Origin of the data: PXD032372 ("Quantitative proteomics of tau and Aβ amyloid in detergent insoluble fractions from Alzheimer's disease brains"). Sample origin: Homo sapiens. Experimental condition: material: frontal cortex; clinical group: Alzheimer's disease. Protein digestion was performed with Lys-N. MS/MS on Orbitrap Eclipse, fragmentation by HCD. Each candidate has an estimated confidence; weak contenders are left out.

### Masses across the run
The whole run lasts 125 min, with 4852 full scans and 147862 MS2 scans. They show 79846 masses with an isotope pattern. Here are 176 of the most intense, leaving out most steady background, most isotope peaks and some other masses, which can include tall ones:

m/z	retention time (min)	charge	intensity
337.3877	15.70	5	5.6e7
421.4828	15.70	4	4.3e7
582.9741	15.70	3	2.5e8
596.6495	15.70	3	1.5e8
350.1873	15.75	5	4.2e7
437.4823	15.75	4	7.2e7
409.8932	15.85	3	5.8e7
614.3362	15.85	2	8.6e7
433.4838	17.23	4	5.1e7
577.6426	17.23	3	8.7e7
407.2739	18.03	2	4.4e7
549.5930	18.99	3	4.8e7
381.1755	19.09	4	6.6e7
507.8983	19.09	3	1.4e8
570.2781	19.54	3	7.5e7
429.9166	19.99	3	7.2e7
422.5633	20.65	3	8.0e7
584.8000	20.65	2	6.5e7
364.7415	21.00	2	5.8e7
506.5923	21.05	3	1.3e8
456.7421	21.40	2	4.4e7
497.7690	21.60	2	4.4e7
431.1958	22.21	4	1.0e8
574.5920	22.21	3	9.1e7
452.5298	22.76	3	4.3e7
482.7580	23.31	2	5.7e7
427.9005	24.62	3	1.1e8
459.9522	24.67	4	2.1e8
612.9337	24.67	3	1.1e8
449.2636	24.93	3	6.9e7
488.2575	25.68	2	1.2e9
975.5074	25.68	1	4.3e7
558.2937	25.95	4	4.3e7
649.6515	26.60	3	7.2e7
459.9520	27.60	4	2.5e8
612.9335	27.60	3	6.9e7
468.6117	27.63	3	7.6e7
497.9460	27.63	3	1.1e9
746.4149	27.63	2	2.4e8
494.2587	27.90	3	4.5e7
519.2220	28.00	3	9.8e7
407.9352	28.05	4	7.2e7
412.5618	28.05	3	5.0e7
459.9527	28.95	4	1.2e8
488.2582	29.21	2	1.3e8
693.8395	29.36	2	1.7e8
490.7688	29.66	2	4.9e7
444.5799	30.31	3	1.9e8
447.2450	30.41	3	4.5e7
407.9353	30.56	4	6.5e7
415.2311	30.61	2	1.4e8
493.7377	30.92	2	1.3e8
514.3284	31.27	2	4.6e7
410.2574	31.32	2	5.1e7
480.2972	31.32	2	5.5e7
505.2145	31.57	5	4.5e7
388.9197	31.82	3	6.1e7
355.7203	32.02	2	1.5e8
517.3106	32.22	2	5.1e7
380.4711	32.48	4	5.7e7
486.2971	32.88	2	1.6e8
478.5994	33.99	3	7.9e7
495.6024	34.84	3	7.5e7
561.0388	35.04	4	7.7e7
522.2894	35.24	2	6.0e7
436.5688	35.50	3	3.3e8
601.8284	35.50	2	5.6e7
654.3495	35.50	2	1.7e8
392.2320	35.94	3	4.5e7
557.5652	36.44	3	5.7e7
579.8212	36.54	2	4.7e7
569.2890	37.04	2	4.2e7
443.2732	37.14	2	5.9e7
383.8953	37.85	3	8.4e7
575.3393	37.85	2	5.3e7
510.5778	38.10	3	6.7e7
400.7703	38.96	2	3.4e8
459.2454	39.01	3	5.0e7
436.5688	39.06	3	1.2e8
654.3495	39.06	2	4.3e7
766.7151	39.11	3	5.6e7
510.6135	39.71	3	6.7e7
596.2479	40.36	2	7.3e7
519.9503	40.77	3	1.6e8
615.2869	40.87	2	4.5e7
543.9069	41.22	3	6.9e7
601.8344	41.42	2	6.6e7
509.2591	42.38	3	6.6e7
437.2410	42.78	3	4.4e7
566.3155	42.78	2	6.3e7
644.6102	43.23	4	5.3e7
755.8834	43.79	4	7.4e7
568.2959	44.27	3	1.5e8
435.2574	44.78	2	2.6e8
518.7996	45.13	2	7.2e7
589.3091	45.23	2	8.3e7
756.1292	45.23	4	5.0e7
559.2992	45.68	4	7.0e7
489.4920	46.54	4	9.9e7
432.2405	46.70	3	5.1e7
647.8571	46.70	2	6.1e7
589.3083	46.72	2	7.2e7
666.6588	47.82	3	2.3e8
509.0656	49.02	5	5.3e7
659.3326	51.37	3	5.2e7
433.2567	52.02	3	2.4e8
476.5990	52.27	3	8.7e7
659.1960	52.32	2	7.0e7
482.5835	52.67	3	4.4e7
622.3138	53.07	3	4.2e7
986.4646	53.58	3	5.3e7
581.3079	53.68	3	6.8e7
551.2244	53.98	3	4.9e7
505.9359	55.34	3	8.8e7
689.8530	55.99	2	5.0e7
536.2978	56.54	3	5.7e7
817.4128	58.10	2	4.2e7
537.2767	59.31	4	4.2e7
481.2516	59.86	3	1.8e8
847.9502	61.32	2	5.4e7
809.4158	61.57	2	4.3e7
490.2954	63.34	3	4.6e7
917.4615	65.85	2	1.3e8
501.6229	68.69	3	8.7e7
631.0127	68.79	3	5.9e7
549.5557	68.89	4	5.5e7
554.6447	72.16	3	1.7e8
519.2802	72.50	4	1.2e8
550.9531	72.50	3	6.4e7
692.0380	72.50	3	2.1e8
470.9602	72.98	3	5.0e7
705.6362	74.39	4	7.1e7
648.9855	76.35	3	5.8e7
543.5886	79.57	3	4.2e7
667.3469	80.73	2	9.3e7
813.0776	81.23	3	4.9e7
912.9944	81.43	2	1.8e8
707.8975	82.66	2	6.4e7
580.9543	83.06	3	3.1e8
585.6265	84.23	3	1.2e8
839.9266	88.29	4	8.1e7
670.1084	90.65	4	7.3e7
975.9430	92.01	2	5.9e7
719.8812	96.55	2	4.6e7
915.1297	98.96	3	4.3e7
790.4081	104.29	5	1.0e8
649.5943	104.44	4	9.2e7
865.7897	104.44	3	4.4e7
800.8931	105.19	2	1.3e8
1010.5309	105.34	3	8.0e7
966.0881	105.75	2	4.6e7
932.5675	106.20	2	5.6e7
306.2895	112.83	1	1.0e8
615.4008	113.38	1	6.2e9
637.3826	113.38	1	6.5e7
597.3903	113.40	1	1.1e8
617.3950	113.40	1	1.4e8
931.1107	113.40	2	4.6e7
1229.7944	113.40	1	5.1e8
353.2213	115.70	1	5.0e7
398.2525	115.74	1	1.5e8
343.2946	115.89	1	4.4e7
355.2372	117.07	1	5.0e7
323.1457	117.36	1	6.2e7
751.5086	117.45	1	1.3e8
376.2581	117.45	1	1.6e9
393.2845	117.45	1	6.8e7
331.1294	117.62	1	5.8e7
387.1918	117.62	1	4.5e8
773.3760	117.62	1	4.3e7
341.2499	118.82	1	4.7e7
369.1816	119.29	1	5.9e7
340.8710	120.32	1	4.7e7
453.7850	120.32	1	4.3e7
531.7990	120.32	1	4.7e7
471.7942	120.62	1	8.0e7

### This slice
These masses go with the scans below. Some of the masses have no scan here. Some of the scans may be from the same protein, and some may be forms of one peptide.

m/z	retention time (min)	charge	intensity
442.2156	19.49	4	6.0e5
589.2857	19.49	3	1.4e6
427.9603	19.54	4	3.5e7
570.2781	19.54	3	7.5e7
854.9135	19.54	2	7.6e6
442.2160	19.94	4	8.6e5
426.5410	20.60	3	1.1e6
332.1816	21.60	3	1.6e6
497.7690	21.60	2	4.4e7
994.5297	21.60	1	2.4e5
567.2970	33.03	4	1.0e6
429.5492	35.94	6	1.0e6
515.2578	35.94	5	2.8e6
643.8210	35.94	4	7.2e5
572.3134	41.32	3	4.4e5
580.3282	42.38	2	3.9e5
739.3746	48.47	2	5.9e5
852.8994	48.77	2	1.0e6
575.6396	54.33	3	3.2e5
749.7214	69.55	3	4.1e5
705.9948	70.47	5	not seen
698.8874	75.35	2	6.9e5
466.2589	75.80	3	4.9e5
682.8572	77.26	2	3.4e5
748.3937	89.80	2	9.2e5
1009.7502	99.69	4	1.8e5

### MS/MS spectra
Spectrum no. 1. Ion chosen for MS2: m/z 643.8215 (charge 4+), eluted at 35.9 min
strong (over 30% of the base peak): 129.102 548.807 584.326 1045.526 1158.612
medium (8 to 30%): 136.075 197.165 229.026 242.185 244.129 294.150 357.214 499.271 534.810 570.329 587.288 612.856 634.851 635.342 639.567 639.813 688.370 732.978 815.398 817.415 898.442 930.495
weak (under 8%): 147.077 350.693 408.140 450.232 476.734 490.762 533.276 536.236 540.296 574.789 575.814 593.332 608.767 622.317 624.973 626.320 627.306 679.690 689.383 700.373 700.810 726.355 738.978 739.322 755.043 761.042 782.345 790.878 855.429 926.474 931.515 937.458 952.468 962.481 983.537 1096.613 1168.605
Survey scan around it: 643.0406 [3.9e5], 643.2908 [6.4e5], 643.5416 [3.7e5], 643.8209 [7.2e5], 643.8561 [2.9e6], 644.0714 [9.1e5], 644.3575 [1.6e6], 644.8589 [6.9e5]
Peak annotations: 815.40 [y7]; 639.81 [precursor-NH3^4 13C]; 587.29 [y5]; 136.08 [Imm-Y]; 639.57 [precursor-NH3^4]; 898.44 [y15^2]; 294.15 [y5^2]; 761.04 [y19^3]; 450.23 [y4]; 790.88 [y13^2]; 700.37 [y6]; 350.69 [y6^2]; 679.69 [y17^3]; 624.97 [b15^3]; 782.35 [y13-NH3^2]; 952.47 [y8]; 533.28 [y9^2]; 476.73 [y8^2]; 726.36 [y12^2]; 536.24 [b4]; 962.48 [y16^2]
Rank 1: KYEDIKSKEEQELHDIHSTRS
Probability correct: 99%
Source protein: Neuronal membrane glycoprotein M6-a (GPM6A, P51674)
Probable co-eluting peptide: KIDLENRQVAT [z=2] - 242.19 [b2]; 357.21 [b3]; 817.42 [y7]; 1045.53 [y9]; 1096.61 [b9]; 1158.61 [y10]

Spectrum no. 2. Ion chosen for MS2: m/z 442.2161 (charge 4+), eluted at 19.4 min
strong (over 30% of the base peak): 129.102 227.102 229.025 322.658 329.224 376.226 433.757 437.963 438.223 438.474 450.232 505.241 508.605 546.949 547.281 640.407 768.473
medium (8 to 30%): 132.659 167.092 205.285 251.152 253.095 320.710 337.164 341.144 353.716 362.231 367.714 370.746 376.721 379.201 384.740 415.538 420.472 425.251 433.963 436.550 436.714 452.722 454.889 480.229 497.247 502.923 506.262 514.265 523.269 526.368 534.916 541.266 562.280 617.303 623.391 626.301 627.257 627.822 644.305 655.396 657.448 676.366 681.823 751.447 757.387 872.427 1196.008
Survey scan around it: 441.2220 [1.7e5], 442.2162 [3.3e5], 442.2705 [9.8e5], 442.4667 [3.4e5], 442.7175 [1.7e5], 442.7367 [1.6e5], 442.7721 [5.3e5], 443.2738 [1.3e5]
Peak annotations: 505.24 [b8^2]; 437.96 [precursor-NH3^4]; 322.66 [y5^2]; 450.23 [y4]; 379.20 [y6^2]; 644.31 [y5]; 626.30 [y10^2]; 757.39 [b6]; 436.71 [y7^2]; 681.82 [y11-NH3^2]; 337.16 [b8^3]; 872.43 [y7]; 627.26 [b5-NH3]; 617.30 [y10-H2O^2]
Rank 1: KEEQELHDIH[+57.0215]STRS
Probability correct: 40%
Source protein: Neuronal membrane glycoprotein M6-a (GPM6A, P51674), if the peptide is right

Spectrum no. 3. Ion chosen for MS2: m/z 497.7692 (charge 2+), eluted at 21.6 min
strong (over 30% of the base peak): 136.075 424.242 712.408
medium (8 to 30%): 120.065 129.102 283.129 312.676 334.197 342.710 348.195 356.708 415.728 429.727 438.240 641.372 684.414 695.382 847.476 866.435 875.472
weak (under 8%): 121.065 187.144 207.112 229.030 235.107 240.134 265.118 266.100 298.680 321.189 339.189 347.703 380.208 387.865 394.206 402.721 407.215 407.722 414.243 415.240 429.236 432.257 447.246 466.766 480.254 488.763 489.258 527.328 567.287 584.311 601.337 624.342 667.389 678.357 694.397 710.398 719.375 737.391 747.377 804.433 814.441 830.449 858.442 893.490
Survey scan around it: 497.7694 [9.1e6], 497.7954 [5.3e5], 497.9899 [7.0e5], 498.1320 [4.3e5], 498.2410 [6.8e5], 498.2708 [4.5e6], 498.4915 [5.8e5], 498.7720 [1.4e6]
Peak annotations: 136.08 [Imm-Y]; 712.41 [b6]; 120.07 [y1]; 684.41 [a6]; 875.47 [b7]; 438.24 [b7^2]; 356.71 [b6^2]; 695.38 [b6-NH3]; 847.48 [a7]; 348.20 [b6-NH3^2]; 641.37 [b5]; 866.44 [y7]; 283.13 [y2]; 429.73 [b7-NH3^2]; 312.68 [b5-NH3^2]; 489.26 [precursor-NH3^2]; 737.39 [y6]; 858.44 [b7-NH3]; 321.19 [b5^2]; 207.11 [internal AY-CO]; 265.12 [y2-H2O]; 624.34 [b5-NH3]; 414.24 [b3]; 719.38 [y6-H2O]; 488.76 [precursor-H2O^2]; 235.11 [internal AY]; 429.24 [b7-H2O^2]; 347.70 [b6-H2O^2]; 240.13 [b2-H2O]; 527.33 [b4]; 694.40 [b6-H2O]
Rank 1: KERLNAYT
Probability correct: 99%
Source protein: Neuronal membrane glycoprotein M6-a (GPM6A, P51674)

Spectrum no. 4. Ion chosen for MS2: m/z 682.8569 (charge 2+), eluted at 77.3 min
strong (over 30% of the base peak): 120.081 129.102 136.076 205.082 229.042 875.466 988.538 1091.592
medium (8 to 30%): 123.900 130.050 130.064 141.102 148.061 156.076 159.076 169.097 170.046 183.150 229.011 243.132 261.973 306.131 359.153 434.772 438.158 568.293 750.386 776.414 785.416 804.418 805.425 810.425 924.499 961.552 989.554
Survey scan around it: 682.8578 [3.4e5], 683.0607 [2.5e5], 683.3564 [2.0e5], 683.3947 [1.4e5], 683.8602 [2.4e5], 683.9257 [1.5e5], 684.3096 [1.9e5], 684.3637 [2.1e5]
Peak annotations: 875.47 [b8]; 120.08 [Imm-F]; 988.54 [b9]; 205.08 [y2]; 306.13 [y3]; 148.06 [y1]; 130.05 [y1-H2O]; 359.15 [y4-H2O]; 805.43 [b7 13C]; 804.42 [b7]
Rank 1: KTVDNFVALATGE
Probability correct: 99%
Source protein: Peptidyl-prolyl cis-trans isomerase B (PPIB, P23284)

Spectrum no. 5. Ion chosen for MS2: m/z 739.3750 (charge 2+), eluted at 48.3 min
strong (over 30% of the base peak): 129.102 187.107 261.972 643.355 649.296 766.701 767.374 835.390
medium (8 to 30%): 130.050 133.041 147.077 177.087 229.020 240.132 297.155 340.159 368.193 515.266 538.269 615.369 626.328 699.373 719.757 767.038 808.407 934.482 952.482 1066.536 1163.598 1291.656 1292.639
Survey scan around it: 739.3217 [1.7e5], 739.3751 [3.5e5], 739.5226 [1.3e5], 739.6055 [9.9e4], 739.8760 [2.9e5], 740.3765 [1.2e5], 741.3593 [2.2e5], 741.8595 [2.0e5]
Peak annotations: 187.11 [y2]; 835.39 [y8]; 649.30 [internal PPDPNQ]; 643.36 [b6]; 368.19 [internal PAAQ]; 952.48 [b9]; 340.16 [internal PNQ]; 626.33 [b6-NH3]; 934.48 [b9-H2O]; 1163.60 [b11]; 1291.66 [b12]; 297.16 [y3-H2O]; 240.13 [internal PAA]
Rank 1: KFPAAQPPDPNQPA
Probability correct: 90%
Source protein: Dematin (DMTN, Q08495)

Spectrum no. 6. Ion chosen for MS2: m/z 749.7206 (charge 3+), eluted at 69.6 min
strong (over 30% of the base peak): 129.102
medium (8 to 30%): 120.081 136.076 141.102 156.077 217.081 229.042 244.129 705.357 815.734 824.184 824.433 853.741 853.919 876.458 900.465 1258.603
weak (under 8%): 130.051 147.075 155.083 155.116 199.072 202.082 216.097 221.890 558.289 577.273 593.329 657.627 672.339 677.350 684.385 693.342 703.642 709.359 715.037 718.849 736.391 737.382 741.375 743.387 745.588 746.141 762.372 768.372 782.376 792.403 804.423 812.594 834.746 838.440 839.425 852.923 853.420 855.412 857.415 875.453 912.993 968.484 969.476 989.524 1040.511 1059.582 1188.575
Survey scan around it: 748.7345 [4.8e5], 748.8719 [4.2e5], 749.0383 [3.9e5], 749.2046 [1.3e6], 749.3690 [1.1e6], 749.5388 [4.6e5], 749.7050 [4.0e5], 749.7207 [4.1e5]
Peak annotations: 120.08 [Imm-F]; 136.08 [Imm-Y]; 705.36 [b6]; 876.46 [b8 13C]; 900.47 [y8]; 1258.60 [y12]; 1059.58 [b10]; 804.42 [b7]; 875.45 [b8]; 558.29 [b5]; 677.35 [y13-H2O^2]; 743.39 [precursor-H2O^3]; 202.08 [y2-H2O]
Rank 1: KTVDNFVALATGEKGFGYKNS at M+1
Probability correct: 90%
Source protein: Peptidyl-prolyl cis-trans isomerase B (PPIB, P23284)

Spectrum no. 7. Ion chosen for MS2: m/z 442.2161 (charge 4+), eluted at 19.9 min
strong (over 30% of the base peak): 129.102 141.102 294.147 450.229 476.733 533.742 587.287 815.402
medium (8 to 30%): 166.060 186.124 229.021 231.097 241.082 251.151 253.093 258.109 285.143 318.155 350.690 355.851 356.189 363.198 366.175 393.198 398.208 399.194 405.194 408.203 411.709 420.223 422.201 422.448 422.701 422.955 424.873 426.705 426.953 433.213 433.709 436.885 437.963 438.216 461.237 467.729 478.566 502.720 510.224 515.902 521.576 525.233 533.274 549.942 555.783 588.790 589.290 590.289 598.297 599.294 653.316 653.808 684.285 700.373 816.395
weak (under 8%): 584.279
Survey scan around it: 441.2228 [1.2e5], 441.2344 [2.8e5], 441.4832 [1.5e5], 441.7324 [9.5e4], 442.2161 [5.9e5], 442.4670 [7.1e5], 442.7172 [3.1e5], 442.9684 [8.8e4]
Peak annotations: 450.23 [y4]; 476.73 [y8^2]; 294.15 [y5^2]; 533.74 [b8^2]; 815.40 [y7]; 587.29 [y5]; 350.69 [y6^2]; 408.20 [y7^2]; 253.09 [internal HD]; 363.20 [y3]; 533.27 [y9^2]; 700.37 [y6]; 251.15 [internal LH]; 366.18 [internal LHD]; 590.29 [b9^2]; 589.29 [y10-NH3^2]; 318.16 [y8^3]; 525.23 [b8-NH3^2]; 285.14 [y5-H2O^2]; 467.73 [y8-H2O^2]; 588.79 [y10-H2O^2]; 437.96 [precursor-NH3^4]; 258.11 [internal EQ]; 653.32 [y11-NH3^2]; 684.29 [b5-NH3]; 355.85 [y9^3]; 438.22 [precursor-NH3^4 13C]
Rank 1: KE[+57.0215]EQELHDIHSTRS
Probability correct: 25%
Not ruled out: KEEQE[+57.0215]LHDIHSTRS 20%; KEE[+57.0215]QELHDIHSTRS 20%; K[+57.0215]EEQELHDIHSTRS 10%
The site of the modification is ambiguous.
Source protein: Neuronal membrane glycoprotein M6-a (GPM6A, P51674), if the peptide is right

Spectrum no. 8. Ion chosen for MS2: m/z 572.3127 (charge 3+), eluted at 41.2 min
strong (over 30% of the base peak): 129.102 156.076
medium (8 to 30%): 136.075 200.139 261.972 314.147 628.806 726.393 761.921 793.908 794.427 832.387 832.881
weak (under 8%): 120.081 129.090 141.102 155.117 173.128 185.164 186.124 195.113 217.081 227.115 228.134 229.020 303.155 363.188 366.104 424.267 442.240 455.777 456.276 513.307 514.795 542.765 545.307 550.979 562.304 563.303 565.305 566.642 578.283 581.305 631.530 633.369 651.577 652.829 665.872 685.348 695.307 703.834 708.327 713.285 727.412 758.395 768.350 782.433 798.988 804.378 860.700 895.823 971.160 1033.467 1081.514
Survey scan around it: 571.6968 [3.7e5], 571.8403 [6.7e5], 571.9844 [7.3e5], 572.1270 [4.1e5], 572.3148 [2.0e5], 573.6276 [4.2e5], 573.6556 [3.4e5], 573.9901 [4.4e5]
Peak annotations: nothing assigned
Rank 1: not identified

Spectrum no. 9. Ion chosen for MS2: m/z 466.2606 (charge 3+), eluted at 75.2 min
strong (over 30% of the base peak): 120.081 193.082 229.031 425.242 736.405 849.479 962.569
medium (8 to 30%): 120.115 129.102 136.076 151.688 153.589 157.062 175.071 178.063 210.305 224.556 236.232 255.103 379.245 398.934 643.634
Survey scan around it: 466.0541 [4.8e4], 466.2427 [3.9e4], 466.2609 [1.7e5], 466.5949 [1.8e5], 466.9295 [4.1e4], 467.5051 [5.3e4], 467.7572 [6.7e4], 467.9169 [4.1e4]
Peak annotations: 849.48 [b7]; 962.57 [b8]; 193.08 [y2]; 736.41 [b6]; 425.24 [b7^2]; 175.07 [y2-H2O]; 379.25 [b3]
Rank 1: KHLIEDLIIESS
Probability correct: 90%
Source protein: Dematin (DMTN, Q08495)

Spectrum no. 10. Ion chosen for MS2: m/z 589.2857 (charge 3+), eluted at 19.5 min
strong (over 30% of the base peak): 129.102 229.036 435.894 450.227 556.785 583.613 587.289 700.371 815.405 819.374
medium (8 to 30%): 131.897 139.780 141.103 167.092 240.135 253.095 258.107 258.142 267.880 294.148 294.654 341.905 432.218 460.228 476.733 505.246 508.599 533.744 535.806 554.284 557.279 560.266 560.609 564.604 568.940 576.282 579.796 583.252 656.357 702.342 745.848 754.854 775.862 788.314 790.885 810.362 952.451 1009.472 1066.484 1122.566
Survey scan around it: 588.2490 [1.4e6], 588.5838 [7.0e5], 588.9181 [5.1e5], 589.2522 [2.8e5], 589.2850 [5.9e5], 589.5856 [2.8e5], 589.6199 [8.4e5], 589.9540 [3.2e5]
Compared with scan 1, this peptide measures about 806.42 Da lighter. Recurring here: scan 1's y4, y5, y5^2, y6 and y7.
Peak annotations: 815.41 [y7]; 450.23 [y4]; 587.29 [y5]; 819.37 [y13^2]; 583.61 [precursor-NH3^3]; 700.37 [y6]; 533.74 [b8^2]; 294.15 [y5^2]; 810.36 [y13-H2O^2]; 754.85 [y12^2]; 505.25 [y8^2]; 240.14 [b2-H2O]; 1009.47 [y8]; 745.85 [y12-H2O^2]; 702.34 [b11^2]; 1066.48 [b8]; 1122.57 [y9]; 258.11 [internal EQ]; 432.22 [y4-H2O]; 258.14 [b2]
Rank 1: KEEQELH[+57.0215]DIHSTRS
Probability correct: 65%
Source protein: Neuronal membrane glycoprotein M6-a (GPM6A, P51674), if the peptide is right

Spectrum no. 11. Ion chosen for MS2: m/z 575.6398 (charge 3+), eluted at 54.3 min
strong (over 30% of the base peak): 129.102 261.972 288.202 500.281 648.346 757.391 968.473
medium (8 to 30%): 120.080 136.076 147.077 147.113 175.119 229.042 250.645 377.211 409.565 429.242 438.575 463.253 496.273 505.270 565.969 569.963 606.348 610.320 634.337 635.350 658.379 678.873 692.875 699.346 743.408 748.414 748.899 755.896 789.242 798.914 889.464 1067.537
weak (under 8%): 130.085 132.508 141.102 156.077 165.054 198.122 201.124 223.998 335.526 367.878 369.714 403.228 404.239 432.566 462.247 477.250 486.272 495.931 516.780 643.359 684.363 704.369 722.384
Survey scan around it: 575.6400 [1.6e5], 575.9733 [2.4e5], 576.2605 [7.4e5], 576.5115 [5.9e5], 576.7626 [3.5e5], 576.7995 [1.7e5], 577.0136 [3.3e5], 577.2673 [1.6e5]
Peak annotations: 129.10 [y1-H2O]; 968.47 [y9]; 120.08 [Imm-F]; 610.32 [y6]; 798.91 [y15^2]; 463.25 [y5]; 658.38 [b6]; 569.96 [precursor-NH3^3]; 1067.54 [y10]; 147.11 [y1]; 198.12 [b2-H2O]; 130.09 [y1-NH3]; 369.71 [y7^2]
Rank 1: KSLSELVDDKFGTGTK
Probability correct: 90%
Source protein: PH and SEC7 domain-containing protein 2 (PSD2, Q9BQI7)

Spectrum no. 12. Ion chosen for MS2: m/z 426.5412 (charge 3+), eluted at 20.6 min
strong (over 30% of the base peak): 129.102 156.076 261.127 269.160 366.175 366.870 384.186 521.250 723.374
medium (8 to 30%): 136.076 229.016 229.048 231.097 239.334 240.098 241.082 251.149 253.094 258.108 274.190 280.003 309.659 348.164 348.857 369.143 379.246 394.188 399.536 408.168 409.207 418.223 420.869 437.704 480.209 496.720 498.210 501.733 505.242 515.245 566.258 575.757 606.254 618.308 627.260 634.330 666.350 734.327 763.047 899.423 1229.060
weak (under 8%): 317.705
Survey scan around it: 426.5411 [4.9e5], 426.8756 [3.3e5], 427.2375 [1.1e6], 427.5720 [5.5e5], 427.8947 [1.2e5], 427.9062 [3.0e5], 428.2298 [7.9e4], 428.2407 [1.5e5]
Peak annotations: 156.08 [y1]; 521.25 [y4]; 269.16 [y2]; 366.18 [y3-H2O]; 261.13 [y4^2]; 384.19 [y3]; 420.87 [precursor-NH3^3]; 501.73 [y8-H2O^2]; 253.09 [internal HD]; 634.33 [y5]; 258.11 [internal EQ]; 627.26 [b5-NH3]; 498.21 [b4-NH3]; 496.72 [b8-NH3^2]; 437.70 [y7-NH3^2]; 566.26 [y9-H2O^2]; 505.24 [b8^2]; 240.10 [internal EQ-H2O]; 251.15 [y2-H2O]; 515.25 [b4]
Rank 1: KEEQELHDIH
Probability correct: 99%
Source protein: Neuronal membrane glycoprotein M6-a (GPM6A, P51674)

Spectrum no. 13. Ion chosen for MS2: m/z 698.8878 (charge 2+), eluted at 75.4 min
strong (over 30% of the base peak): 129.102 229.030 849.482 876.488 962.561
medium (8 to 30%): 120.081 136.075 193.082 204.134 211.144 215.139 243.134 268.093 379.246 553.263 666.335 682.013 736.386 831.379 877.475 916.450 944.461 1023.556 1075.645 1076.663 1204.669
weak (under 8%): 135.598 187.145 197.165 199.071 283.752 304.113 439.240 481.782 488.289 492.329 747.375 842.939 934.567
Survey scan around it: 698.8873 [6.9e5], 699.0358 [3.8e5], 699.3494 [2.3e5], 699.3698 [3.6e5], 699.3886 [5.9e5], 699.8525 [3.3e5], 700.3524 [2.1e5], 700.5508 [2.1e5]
The same neutral mass as scan 9, in a different charge state and at about the same time. Recurring here: scan 9's b3, b7, b8 and y2.
Peak annotations: 962.56 [b8]; 849.48 [b7]; 193.08 [y2]; 1075.65 [b9]; 379.25 [b3]; 736.39 [b6]; 492.33 [b4]; 481.78 [b8^2]; 934.57 [a8]; 304.11 [y3-H2O]
Rank 1: KHLIEDLIIESS
Probability correct: 99%
Source protein: Dematin (DMTN, Q08495)

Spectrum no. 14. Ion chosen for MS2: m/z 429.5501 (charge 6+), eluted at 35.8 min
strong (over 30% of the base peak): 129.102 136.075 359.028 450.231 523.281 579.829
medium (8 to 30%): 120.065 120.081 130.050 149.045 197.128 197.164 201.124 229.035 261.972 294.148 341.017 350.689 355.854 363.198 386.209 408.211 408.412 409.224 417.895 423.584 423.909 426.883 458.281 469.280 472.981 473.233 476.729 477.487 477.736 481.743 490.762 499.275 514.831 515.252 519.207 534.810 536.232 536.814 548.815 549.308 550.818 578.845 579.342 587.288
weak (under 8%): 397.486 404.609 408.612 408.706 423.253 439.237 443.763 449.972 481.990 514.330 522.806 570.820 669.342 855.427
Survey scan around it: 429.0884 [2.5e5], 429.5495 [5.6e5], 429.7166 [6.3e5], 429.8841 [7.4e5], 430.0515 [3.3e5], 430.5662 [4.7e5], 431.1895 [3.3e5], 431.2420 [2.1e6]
The same neutral mass as scan 1, at another charge and at about the same time. The peaks in common include scan 1's b4, y4, y5, y5^2, y6^2 and y8^2.
Peak annotations: 136.08 [Imm-Y]; 450.23 [y4]; 519.21 [b4-NH3]; 476.73 [y8^2]; 536.23 [b4]; 294.15 [y5^2]; 363.20 [y3]; 587.29 [y5]; 350.69 [y6^2]; 355.85 [y9^3]
Rank 1: KYEDIKSKEEQELHDIHSTRS
Probability correct: 90%
Source protein: Neuronal membrane glycoprotein M6-a (GPM6A, P51674)

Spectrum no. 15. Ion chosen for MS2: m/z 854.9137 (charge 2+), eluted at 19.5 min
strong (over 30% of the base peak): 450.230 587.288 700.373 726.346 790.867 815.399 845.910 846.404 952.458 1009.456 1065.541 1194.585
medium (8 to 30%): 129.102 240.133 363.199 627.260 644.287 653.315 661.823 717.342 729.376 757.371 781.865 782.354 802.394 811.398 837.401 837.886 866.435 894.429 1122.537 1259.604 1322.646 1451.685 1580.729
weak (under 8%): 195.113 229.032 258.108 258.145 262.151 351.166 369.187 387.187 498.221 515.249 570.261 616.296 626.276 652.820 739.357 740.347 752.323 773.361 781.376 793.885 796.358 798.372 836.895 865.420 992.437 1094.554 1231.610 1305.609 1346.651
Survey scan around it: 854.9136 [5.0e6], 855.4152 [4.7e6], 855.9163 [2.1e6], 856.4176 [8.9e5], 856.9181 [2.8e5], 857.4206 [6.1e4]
Against scan 12, this peptide measures about 431.21 Da heavier. The peaks in common include scan 12's b4. Moved by the same mass: scan 12's y1 to 587.29 (y5 here), y2 to 700.37 (y6 here), y3 to 815.40 (y7 here), y4 to 952.46 (y8 here), y5 to 1065.54 (y9 here).
Peak annotations: 952.46 [y8]; 846.40 [precursor-NH3^2]; 700.37 [y6]; 815.40 [y7]; 1065.54 [y9]; 587.29 [y5]; 845.91 [precursor-H2O^2]; 1009.46 [b8]; 726.35 [y12^2]; 450.23 [y4]; 1194.59 [y10]; 790.87 [y13^2]; 894.43 [b7]; 757.37 [b6]; 1322.65 [y11]; 1122.54 [b9]; 1259.60 [b10]; 1451.69 [y12]; 644.29 [b5]; 717.34 [y12-H2O^2]; 802.39 [b13^2]; 781.87 [y13-H2O^2]; 729.38 [a6]; 866.44 [a7]; 363.20 [y3]; 240.13 [b2-H2O]; 1580.73 [y13]; 653.32 [y11-NH3^2]; 782.35 [y13-NH3^2]; 661.82 [y11^2]; 627.26 [b5-NH3]; 498.22 [b4-NH3]; 1305.61 [y11-NH3]; 387.19 [b3]; 616.30 [a5]; 652.82 [y11-H2O^2]; 515.25 [b4]; 740.35 [b6-NH3]; 992.44 [b8-NH3]; 258.11 [internal EQ]; 262.15 [y2]; 1231.61 [a10]; 258.15 [b2]; 739.36 [b6-H2O]; 798.37 [y7-NH3]; 793.89 [b13-NH3^2]; 626.28 [b5-H2O]; 570.26 [y5-NH3]
Rank 1: KEEQELHDIHSTRS
Probability correct: 99%
Source protein: Neuronal membrane glycoprotein M6-a (GPM6A, P51674)

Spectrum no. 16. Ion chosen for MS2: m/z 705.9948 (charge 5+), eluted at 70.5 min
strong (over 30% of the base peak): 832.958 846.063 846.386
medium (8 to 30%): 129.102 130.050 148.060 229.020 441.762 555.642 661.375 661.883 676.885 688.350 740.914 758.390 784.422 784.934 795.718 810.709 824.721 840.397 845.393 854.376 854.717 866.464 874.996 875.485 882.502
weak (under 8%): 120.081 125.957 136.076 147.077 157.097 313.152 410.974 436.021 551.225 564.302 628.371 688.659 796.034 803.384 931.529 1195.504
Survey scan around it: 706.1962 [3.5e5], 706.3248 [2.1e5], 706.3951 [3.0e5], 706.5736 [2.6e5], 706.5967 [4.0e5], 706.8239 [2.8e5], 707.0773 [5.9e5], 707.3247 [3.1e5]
Peak annotations: 832.96 [y17^2]; 555.64 [y17^3]; 676.89 [y13^2]; 875.00 [b19^2]; 882.50 [b9]; 784.42 [y16^2]; 441.76 [b9^2]; 740.91 [y15^2]; 661.38 [b14^2]; 866.46 [b19-NH3^2]; 931.53 [y8]; 628.37 [y12^2]; 313.15 [internal PSGA]
Rank 1: KRPASTAGLPTAGLPTATGLPSGAPPGVATIRRTPST
Probability correct: 90%
Source protein: Protein MTSS 2 (MTSS2, Q765P7)

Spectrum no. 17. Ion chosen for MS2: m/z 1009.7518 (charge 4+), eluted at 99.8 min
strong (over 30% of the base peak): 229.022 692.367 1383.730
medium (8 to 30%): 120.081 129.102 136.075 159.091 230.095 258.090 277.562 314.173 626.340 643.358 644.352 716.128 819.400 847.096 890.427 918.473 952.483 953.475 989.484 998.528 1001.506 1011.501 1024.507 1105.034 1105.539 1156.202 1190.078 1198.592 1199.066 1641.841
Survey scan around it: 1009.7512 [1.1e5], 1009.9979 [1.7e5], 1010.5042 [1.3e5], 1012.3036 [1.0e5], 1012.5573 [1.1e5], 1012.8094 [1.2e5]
Peak annotations: 692.37 [y12^2]; 1383.73 [y12]; 258.09 [internal PC[+57.0215]]; 1105.54 [b20^2 13C]; 159.09 [Imm-W]; 952.48 [b9]; 643.36 [b6]; 819.40 [y6]; 120.08 [Imm-F]; 918.47 [y7]; 1105.03 [b20^2]; 136.08 [Imm-Y]; 626.34 [b6-NH3]; 230.10 [internal PC[+57.0215]-CO]
Rank 1: KFPAAQPPDPNQPAKIETDYWPC[+57.0215]PPSLAVVETEWR at M+1
Probability correct: 45%
Not ruled out: KFPAAQPPDPN[+0.9840]QPAKIETDYWPC[+57.0215]PPSLAVVETEWR 10%
The 1 Da shift has two readings: isotope or deamidation.
Source protein: Dematin (DMTN, Q08495), if the peptide is right

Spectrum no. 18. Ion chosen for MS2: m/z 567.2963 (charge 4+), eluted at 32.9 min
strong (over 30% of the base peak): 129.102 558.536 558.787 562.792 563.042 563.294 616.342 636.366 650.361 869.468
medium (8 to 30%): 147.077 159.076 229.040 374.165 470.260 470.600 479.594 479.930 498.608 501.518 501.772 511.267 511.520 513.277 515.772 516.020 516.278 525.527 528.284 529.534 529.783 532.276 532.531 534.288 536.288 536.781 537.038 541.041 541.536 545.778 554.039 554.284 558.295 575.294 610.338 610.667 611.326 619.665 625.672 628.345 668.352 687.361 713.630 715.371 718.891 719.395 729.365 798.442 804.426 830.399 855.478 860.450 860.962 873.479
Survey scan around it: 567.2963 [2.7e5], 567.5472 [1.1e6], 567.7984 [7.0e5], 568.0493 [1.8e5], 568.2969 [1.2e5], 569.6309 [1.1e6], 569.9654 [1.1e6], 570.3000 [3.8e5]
Peak annotations: 650.36 [b11^2]; 563.29 [precursor-NH3^4 13C]; 563.04 [precursor-NH3^4]; 562.79 [precursor-H2O^4]; 869.47 [b15^2]; 625.67 [b16^3]; 830.40 [y8]; 513.28 [b13^3]; 687.36 [b18^3]; 719.40 [b12^2 13C]; 860.96 [b15-NH3^2]; 798.44 [b7]; 479.93 [b12^3 13C]; 479.59 [b12^3]; 668.35 [b17^3]; 804.43 [b14-NH3^2]; 718.89 [b12^2]; 374.17 [y4-H2O]
Rank 1: KTRSLPDRTPFHTSLHQGTS
Probability correct: 90%
Source protein: Dematin (DMTN, Q08495)

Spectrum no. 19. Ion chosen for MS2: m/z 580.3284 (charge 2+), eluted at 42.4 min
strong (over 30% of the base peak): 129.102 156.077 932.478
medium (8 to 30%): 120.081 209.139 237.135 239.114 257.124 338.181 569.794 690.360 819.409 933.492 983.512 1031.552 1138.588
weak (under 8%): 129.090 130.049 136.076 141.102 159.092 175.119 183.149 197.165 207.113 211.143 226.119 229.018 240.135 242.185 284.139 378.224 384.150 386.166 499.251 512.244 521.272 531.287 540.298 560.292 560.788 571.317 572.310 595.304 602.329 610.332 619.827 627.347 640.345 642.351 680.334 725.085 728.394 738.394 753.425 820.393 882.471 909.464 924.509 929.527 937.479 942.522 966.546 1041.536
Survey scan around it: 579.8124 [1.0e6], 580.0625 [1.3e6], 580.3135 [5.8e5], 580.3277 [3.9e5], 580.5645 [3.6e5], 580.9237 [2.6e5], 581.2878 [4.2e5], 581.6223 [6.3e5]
Peak annotations: 932.48 [y8]; 1031.55 [y9]; 819.41 [y7]; 690.36 [y6]; 571.32 [precursor-H2O^2]; 175.12 [y1]; 640.35 [b6-H2O]; 211.14 [b2-NH3]
Rank 1: KVLEGMEVVR
Probability correct: 98%
Source protein: Peptidyl-prolyl cis-trans isomerase B (PPIB, P23284)

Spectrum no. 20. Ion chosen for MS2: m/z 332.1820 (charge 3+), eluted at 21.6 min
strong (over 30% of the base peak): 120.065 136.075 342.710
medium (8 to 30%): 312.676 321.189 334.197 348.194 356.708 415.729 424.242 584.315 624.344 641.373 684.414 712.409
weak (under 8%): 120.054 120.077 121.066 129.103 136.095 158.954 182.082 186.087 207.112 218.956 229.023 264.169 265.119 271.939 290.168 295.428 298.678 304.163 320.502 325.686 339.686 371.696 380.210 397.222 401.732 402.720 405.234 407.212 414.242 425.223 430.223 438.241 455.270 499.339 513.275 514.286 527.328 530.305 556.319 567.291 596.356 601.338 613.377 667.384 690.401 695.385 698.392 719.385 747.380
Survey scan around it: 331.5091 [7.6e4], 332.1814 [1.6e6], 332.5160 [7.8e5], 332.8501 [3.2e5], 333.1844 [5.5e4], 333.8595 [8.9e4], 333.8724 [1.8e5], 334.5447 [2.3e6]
The same neutral mass as scan 3, in a different charge state and at about the same time. Shared peaks include that scan's b3, b4, b5, b5^2, b6, b6^2, b7^2 and y1.
Peak annotations: 136.08 [Imm-Y]; 120.07 [y1]; 312.68 [b5-NH3^2]; 684.41 [a6]; 712.41 [b6]; 348.19 [b6-NH3^2]; 356.71 [b6^2]; 321.19 [b5^2]; 641.37 [b5]; 624.34 [b5-NH3]; 513.28 [internal ERLN]; 695.39 [b6-NH3]; 719.39 [y6-H2O]; 265.12 [y2-H2O]; 438.24 [b7^2]; 455.27 [internal RLNA]; 414.24 [b3]; 613.38 [a5]; 186.09 [internal NA]; 527.33 [b4]; 264.17 [b4^2]; 397.22 [b3-NH3]
Rank 1: KERLNAYT
Probability correct: 98%
Source protein: Neuronal membrane glycoprotein M6-a (GPM6A, P51674)

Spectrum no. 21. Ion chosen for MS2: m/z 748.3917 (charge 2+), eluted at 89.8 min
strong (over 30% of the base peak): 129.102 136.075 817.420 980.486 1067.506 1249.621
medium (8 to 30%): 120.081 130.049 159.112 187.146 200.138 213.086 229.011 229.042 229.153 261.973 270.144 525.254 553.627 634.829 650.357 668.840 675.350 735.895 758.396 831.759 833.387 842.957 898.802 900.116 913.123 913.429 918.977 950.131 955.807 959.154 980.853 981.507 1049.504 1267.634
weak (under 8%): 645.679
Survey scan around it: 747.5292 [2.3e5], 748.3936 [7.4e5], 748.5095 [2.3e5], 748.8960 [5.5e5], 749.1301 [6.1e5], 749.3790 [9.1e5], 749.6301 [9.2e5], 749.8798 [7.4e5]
Peak annotations: 817.42 [b8]; 1249.62 [b12-H2O]; 980.49 [b9]; 136.08 [Imm-Y]; 1067.51 [b10]; 270.14 [b3-NH3]; 1049.50 [b10-H2O]; 1267.63 [b12]; 525.25 [b10-H2O^2]; 200.14 [b2]; 229.15 [y2]
Rank 1: KASGWSSIYSVTIP
Probability correct: 90%
Source protein: Isoform 4 of Septin-8 (SEPTIN8, Q92599-4)

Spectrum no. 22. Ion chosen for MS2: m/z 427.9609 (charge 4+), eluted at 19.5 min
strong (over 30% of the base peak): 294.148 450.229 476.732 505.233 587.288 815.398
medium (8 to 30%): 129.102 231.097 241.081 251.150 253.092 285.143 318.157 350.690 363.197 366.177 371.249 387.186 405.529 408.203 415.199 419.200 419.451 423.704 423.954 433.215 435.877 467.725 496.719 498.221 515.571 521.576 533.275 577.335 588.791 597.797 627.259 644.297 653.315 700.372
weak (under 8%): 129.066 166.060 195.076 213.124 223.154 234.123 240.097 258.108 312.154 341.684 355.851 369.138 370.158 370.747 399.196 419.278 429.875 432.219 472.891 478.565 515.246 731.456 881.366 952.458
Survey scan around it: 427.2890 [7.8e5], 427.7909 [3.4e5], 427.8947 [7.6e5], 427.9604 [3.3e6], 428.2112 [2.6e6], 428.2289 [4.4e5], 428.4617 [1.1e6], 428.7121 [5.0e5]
Same neutral mass as scan 15, in a different charge state and at about the same time. The peaks in common include scan 15's b3, b4, y3, y4, y5, y6, y7 and y8.
Peak annotations: 450.23 [y4]; 476.73 [y8^2]; 294.15 [y5^2]; 587.29 [y5]; 815.40 [y7]; 505.23 [b8^2]; 496.72 [b8-NH3^2]; 423.70 [precursor-NH3^4]; 253.09 [internal HD]; 700.37 [y6]; 533.28 [y9^2]; 350.69 [y6^2]; 363.20 [y3]; 423.95 [precursor-NH3^4 13C]; 627.26 [b5-NH3]; 498.22 [b4-NH3]; 653.32 [y11-NH3^2]; 366.18 [internal LHD]; 408.20 [y7^2]; 467.73 [y8-H2O^2]; 597.80 [y10^2]; 251.15 [internal LH]; 588.79 [y10-H2O^2]; 285.14 [y5-H2O^2]; 318.16 [y8^3]; 387.19 [b3]; 515.25 [b4]; 258.11 [internal EQ]; 370.16 [b3-NH3]; 240.10 [internal EQ-H2O]; 341.68 [y6-H2O^2]; 399.20 [y7-H2O^2]; 355.85 [y9^3]; 432.22 [y4-H2O]; 952.46 [y8]; 223.15 [internal LH-CO]
Rank 1: KEEQELHDIHSTRS
Probability correct: 99%
Source protein: Neuronal membrane glycoprotein M6-a (GPM6A, P51674)

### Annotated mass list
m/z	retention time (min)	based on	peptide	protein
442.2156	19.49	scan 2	KEEQELHDIH[+57.0215]STRS (only a guess)	GPM6A, if the peptide is right
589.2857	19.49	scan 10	KEEQELH[+57.0215]DIHSTRS (uncertain)	GPM6A, if the peptide is right
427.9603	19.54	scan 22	KEEQELHDIHSTRS	GPM6A
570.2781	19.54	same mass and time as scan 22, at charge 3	KEEQELHDIHSTRS	GPM6A
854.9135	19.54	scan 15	KEEQELHDIHSTRS	GPM6A
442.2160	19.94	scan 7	KE[+57.0215]EQELHDIHSTRS (only a guess)	GPM6A, if the peptide is right
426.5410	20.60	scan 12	KEEQELHDIH	GPM6A
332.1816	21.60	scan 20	KERLNAYT	GPM6A
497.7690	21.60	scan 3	KERLNAYT	GPM6A
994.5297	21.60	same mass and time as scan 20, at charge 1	KERLNAYT	GPM6A
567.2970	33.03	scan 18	KTRSLPDRTPFHTSLHQGTS	DMTN
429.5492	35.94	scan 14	KYEDIKSKEEQELHDIHSTRS	GPM6A
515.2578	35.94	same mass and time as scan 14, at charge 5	KYEDIKSKEEQELHDIHSTRS	GPM6A
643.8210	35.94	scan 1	KYEDIKSKEEQELHDIHSTRS	GPM6A
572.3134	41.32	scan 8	unknown	-
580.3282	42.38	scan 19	KVLEGMEVVR	PPIB
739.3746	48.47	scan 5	KFPAAQPPDPNQPA	DMTN
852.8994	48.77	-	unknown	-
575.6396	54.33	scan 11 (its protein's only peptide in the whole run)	KSLSELVDDKFGTGTK	PSD2 (rests on one peptide)
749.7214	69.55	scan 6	KTVDNFVALATGEKGFGYKNS at M+1	PPIB
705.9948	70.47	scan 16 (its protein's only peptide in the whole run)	KRPASTAGLPTAGLPTATGLPSGAPPGVATIRRTPST	MTSS2 (rests on one peptide)
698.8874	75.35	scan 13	KHLIEDLIIESS	DMTN
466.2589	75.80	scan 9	KHLIEDLIIESS	DMTN
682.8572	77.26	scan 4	KTVDNFVALATGE	PPIB
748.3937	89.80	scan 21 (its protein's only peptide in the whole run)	KASGWSSIYSVTIP	SEPTIN8 (rests on one peptide)
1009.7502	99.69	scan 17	KFPAAQPPDPNQPAKIETDYWPC[+57.0215]PPSLAVVETEWR at M+1 (only a guess)	DMTN, if the peptide is right

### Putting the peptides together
- Scans 1, 3, 12, 14, 15, 20 and 22: 4 peptides of Neuronal membrane glycoprotein M6-a (GPM6A, P51674). These scans cover residues 250-278 of its 278 residues. Scans 2, 7 and 10 may belong here too.
- Scans 4, 6 and 19: 3 peptides of Peptidyl-prolyl cis-trans isomerase B (PPIB, P23284). These scans cover residues 71-91 and 171-180 of its 216 residues.
- Scans 5, 9, 13 and 18: 3 peptides of Dematin (DMTN, Q08495). These scans cover residues 160-185 and 266-285 of its 405 residues. Scan 17 may belong here too.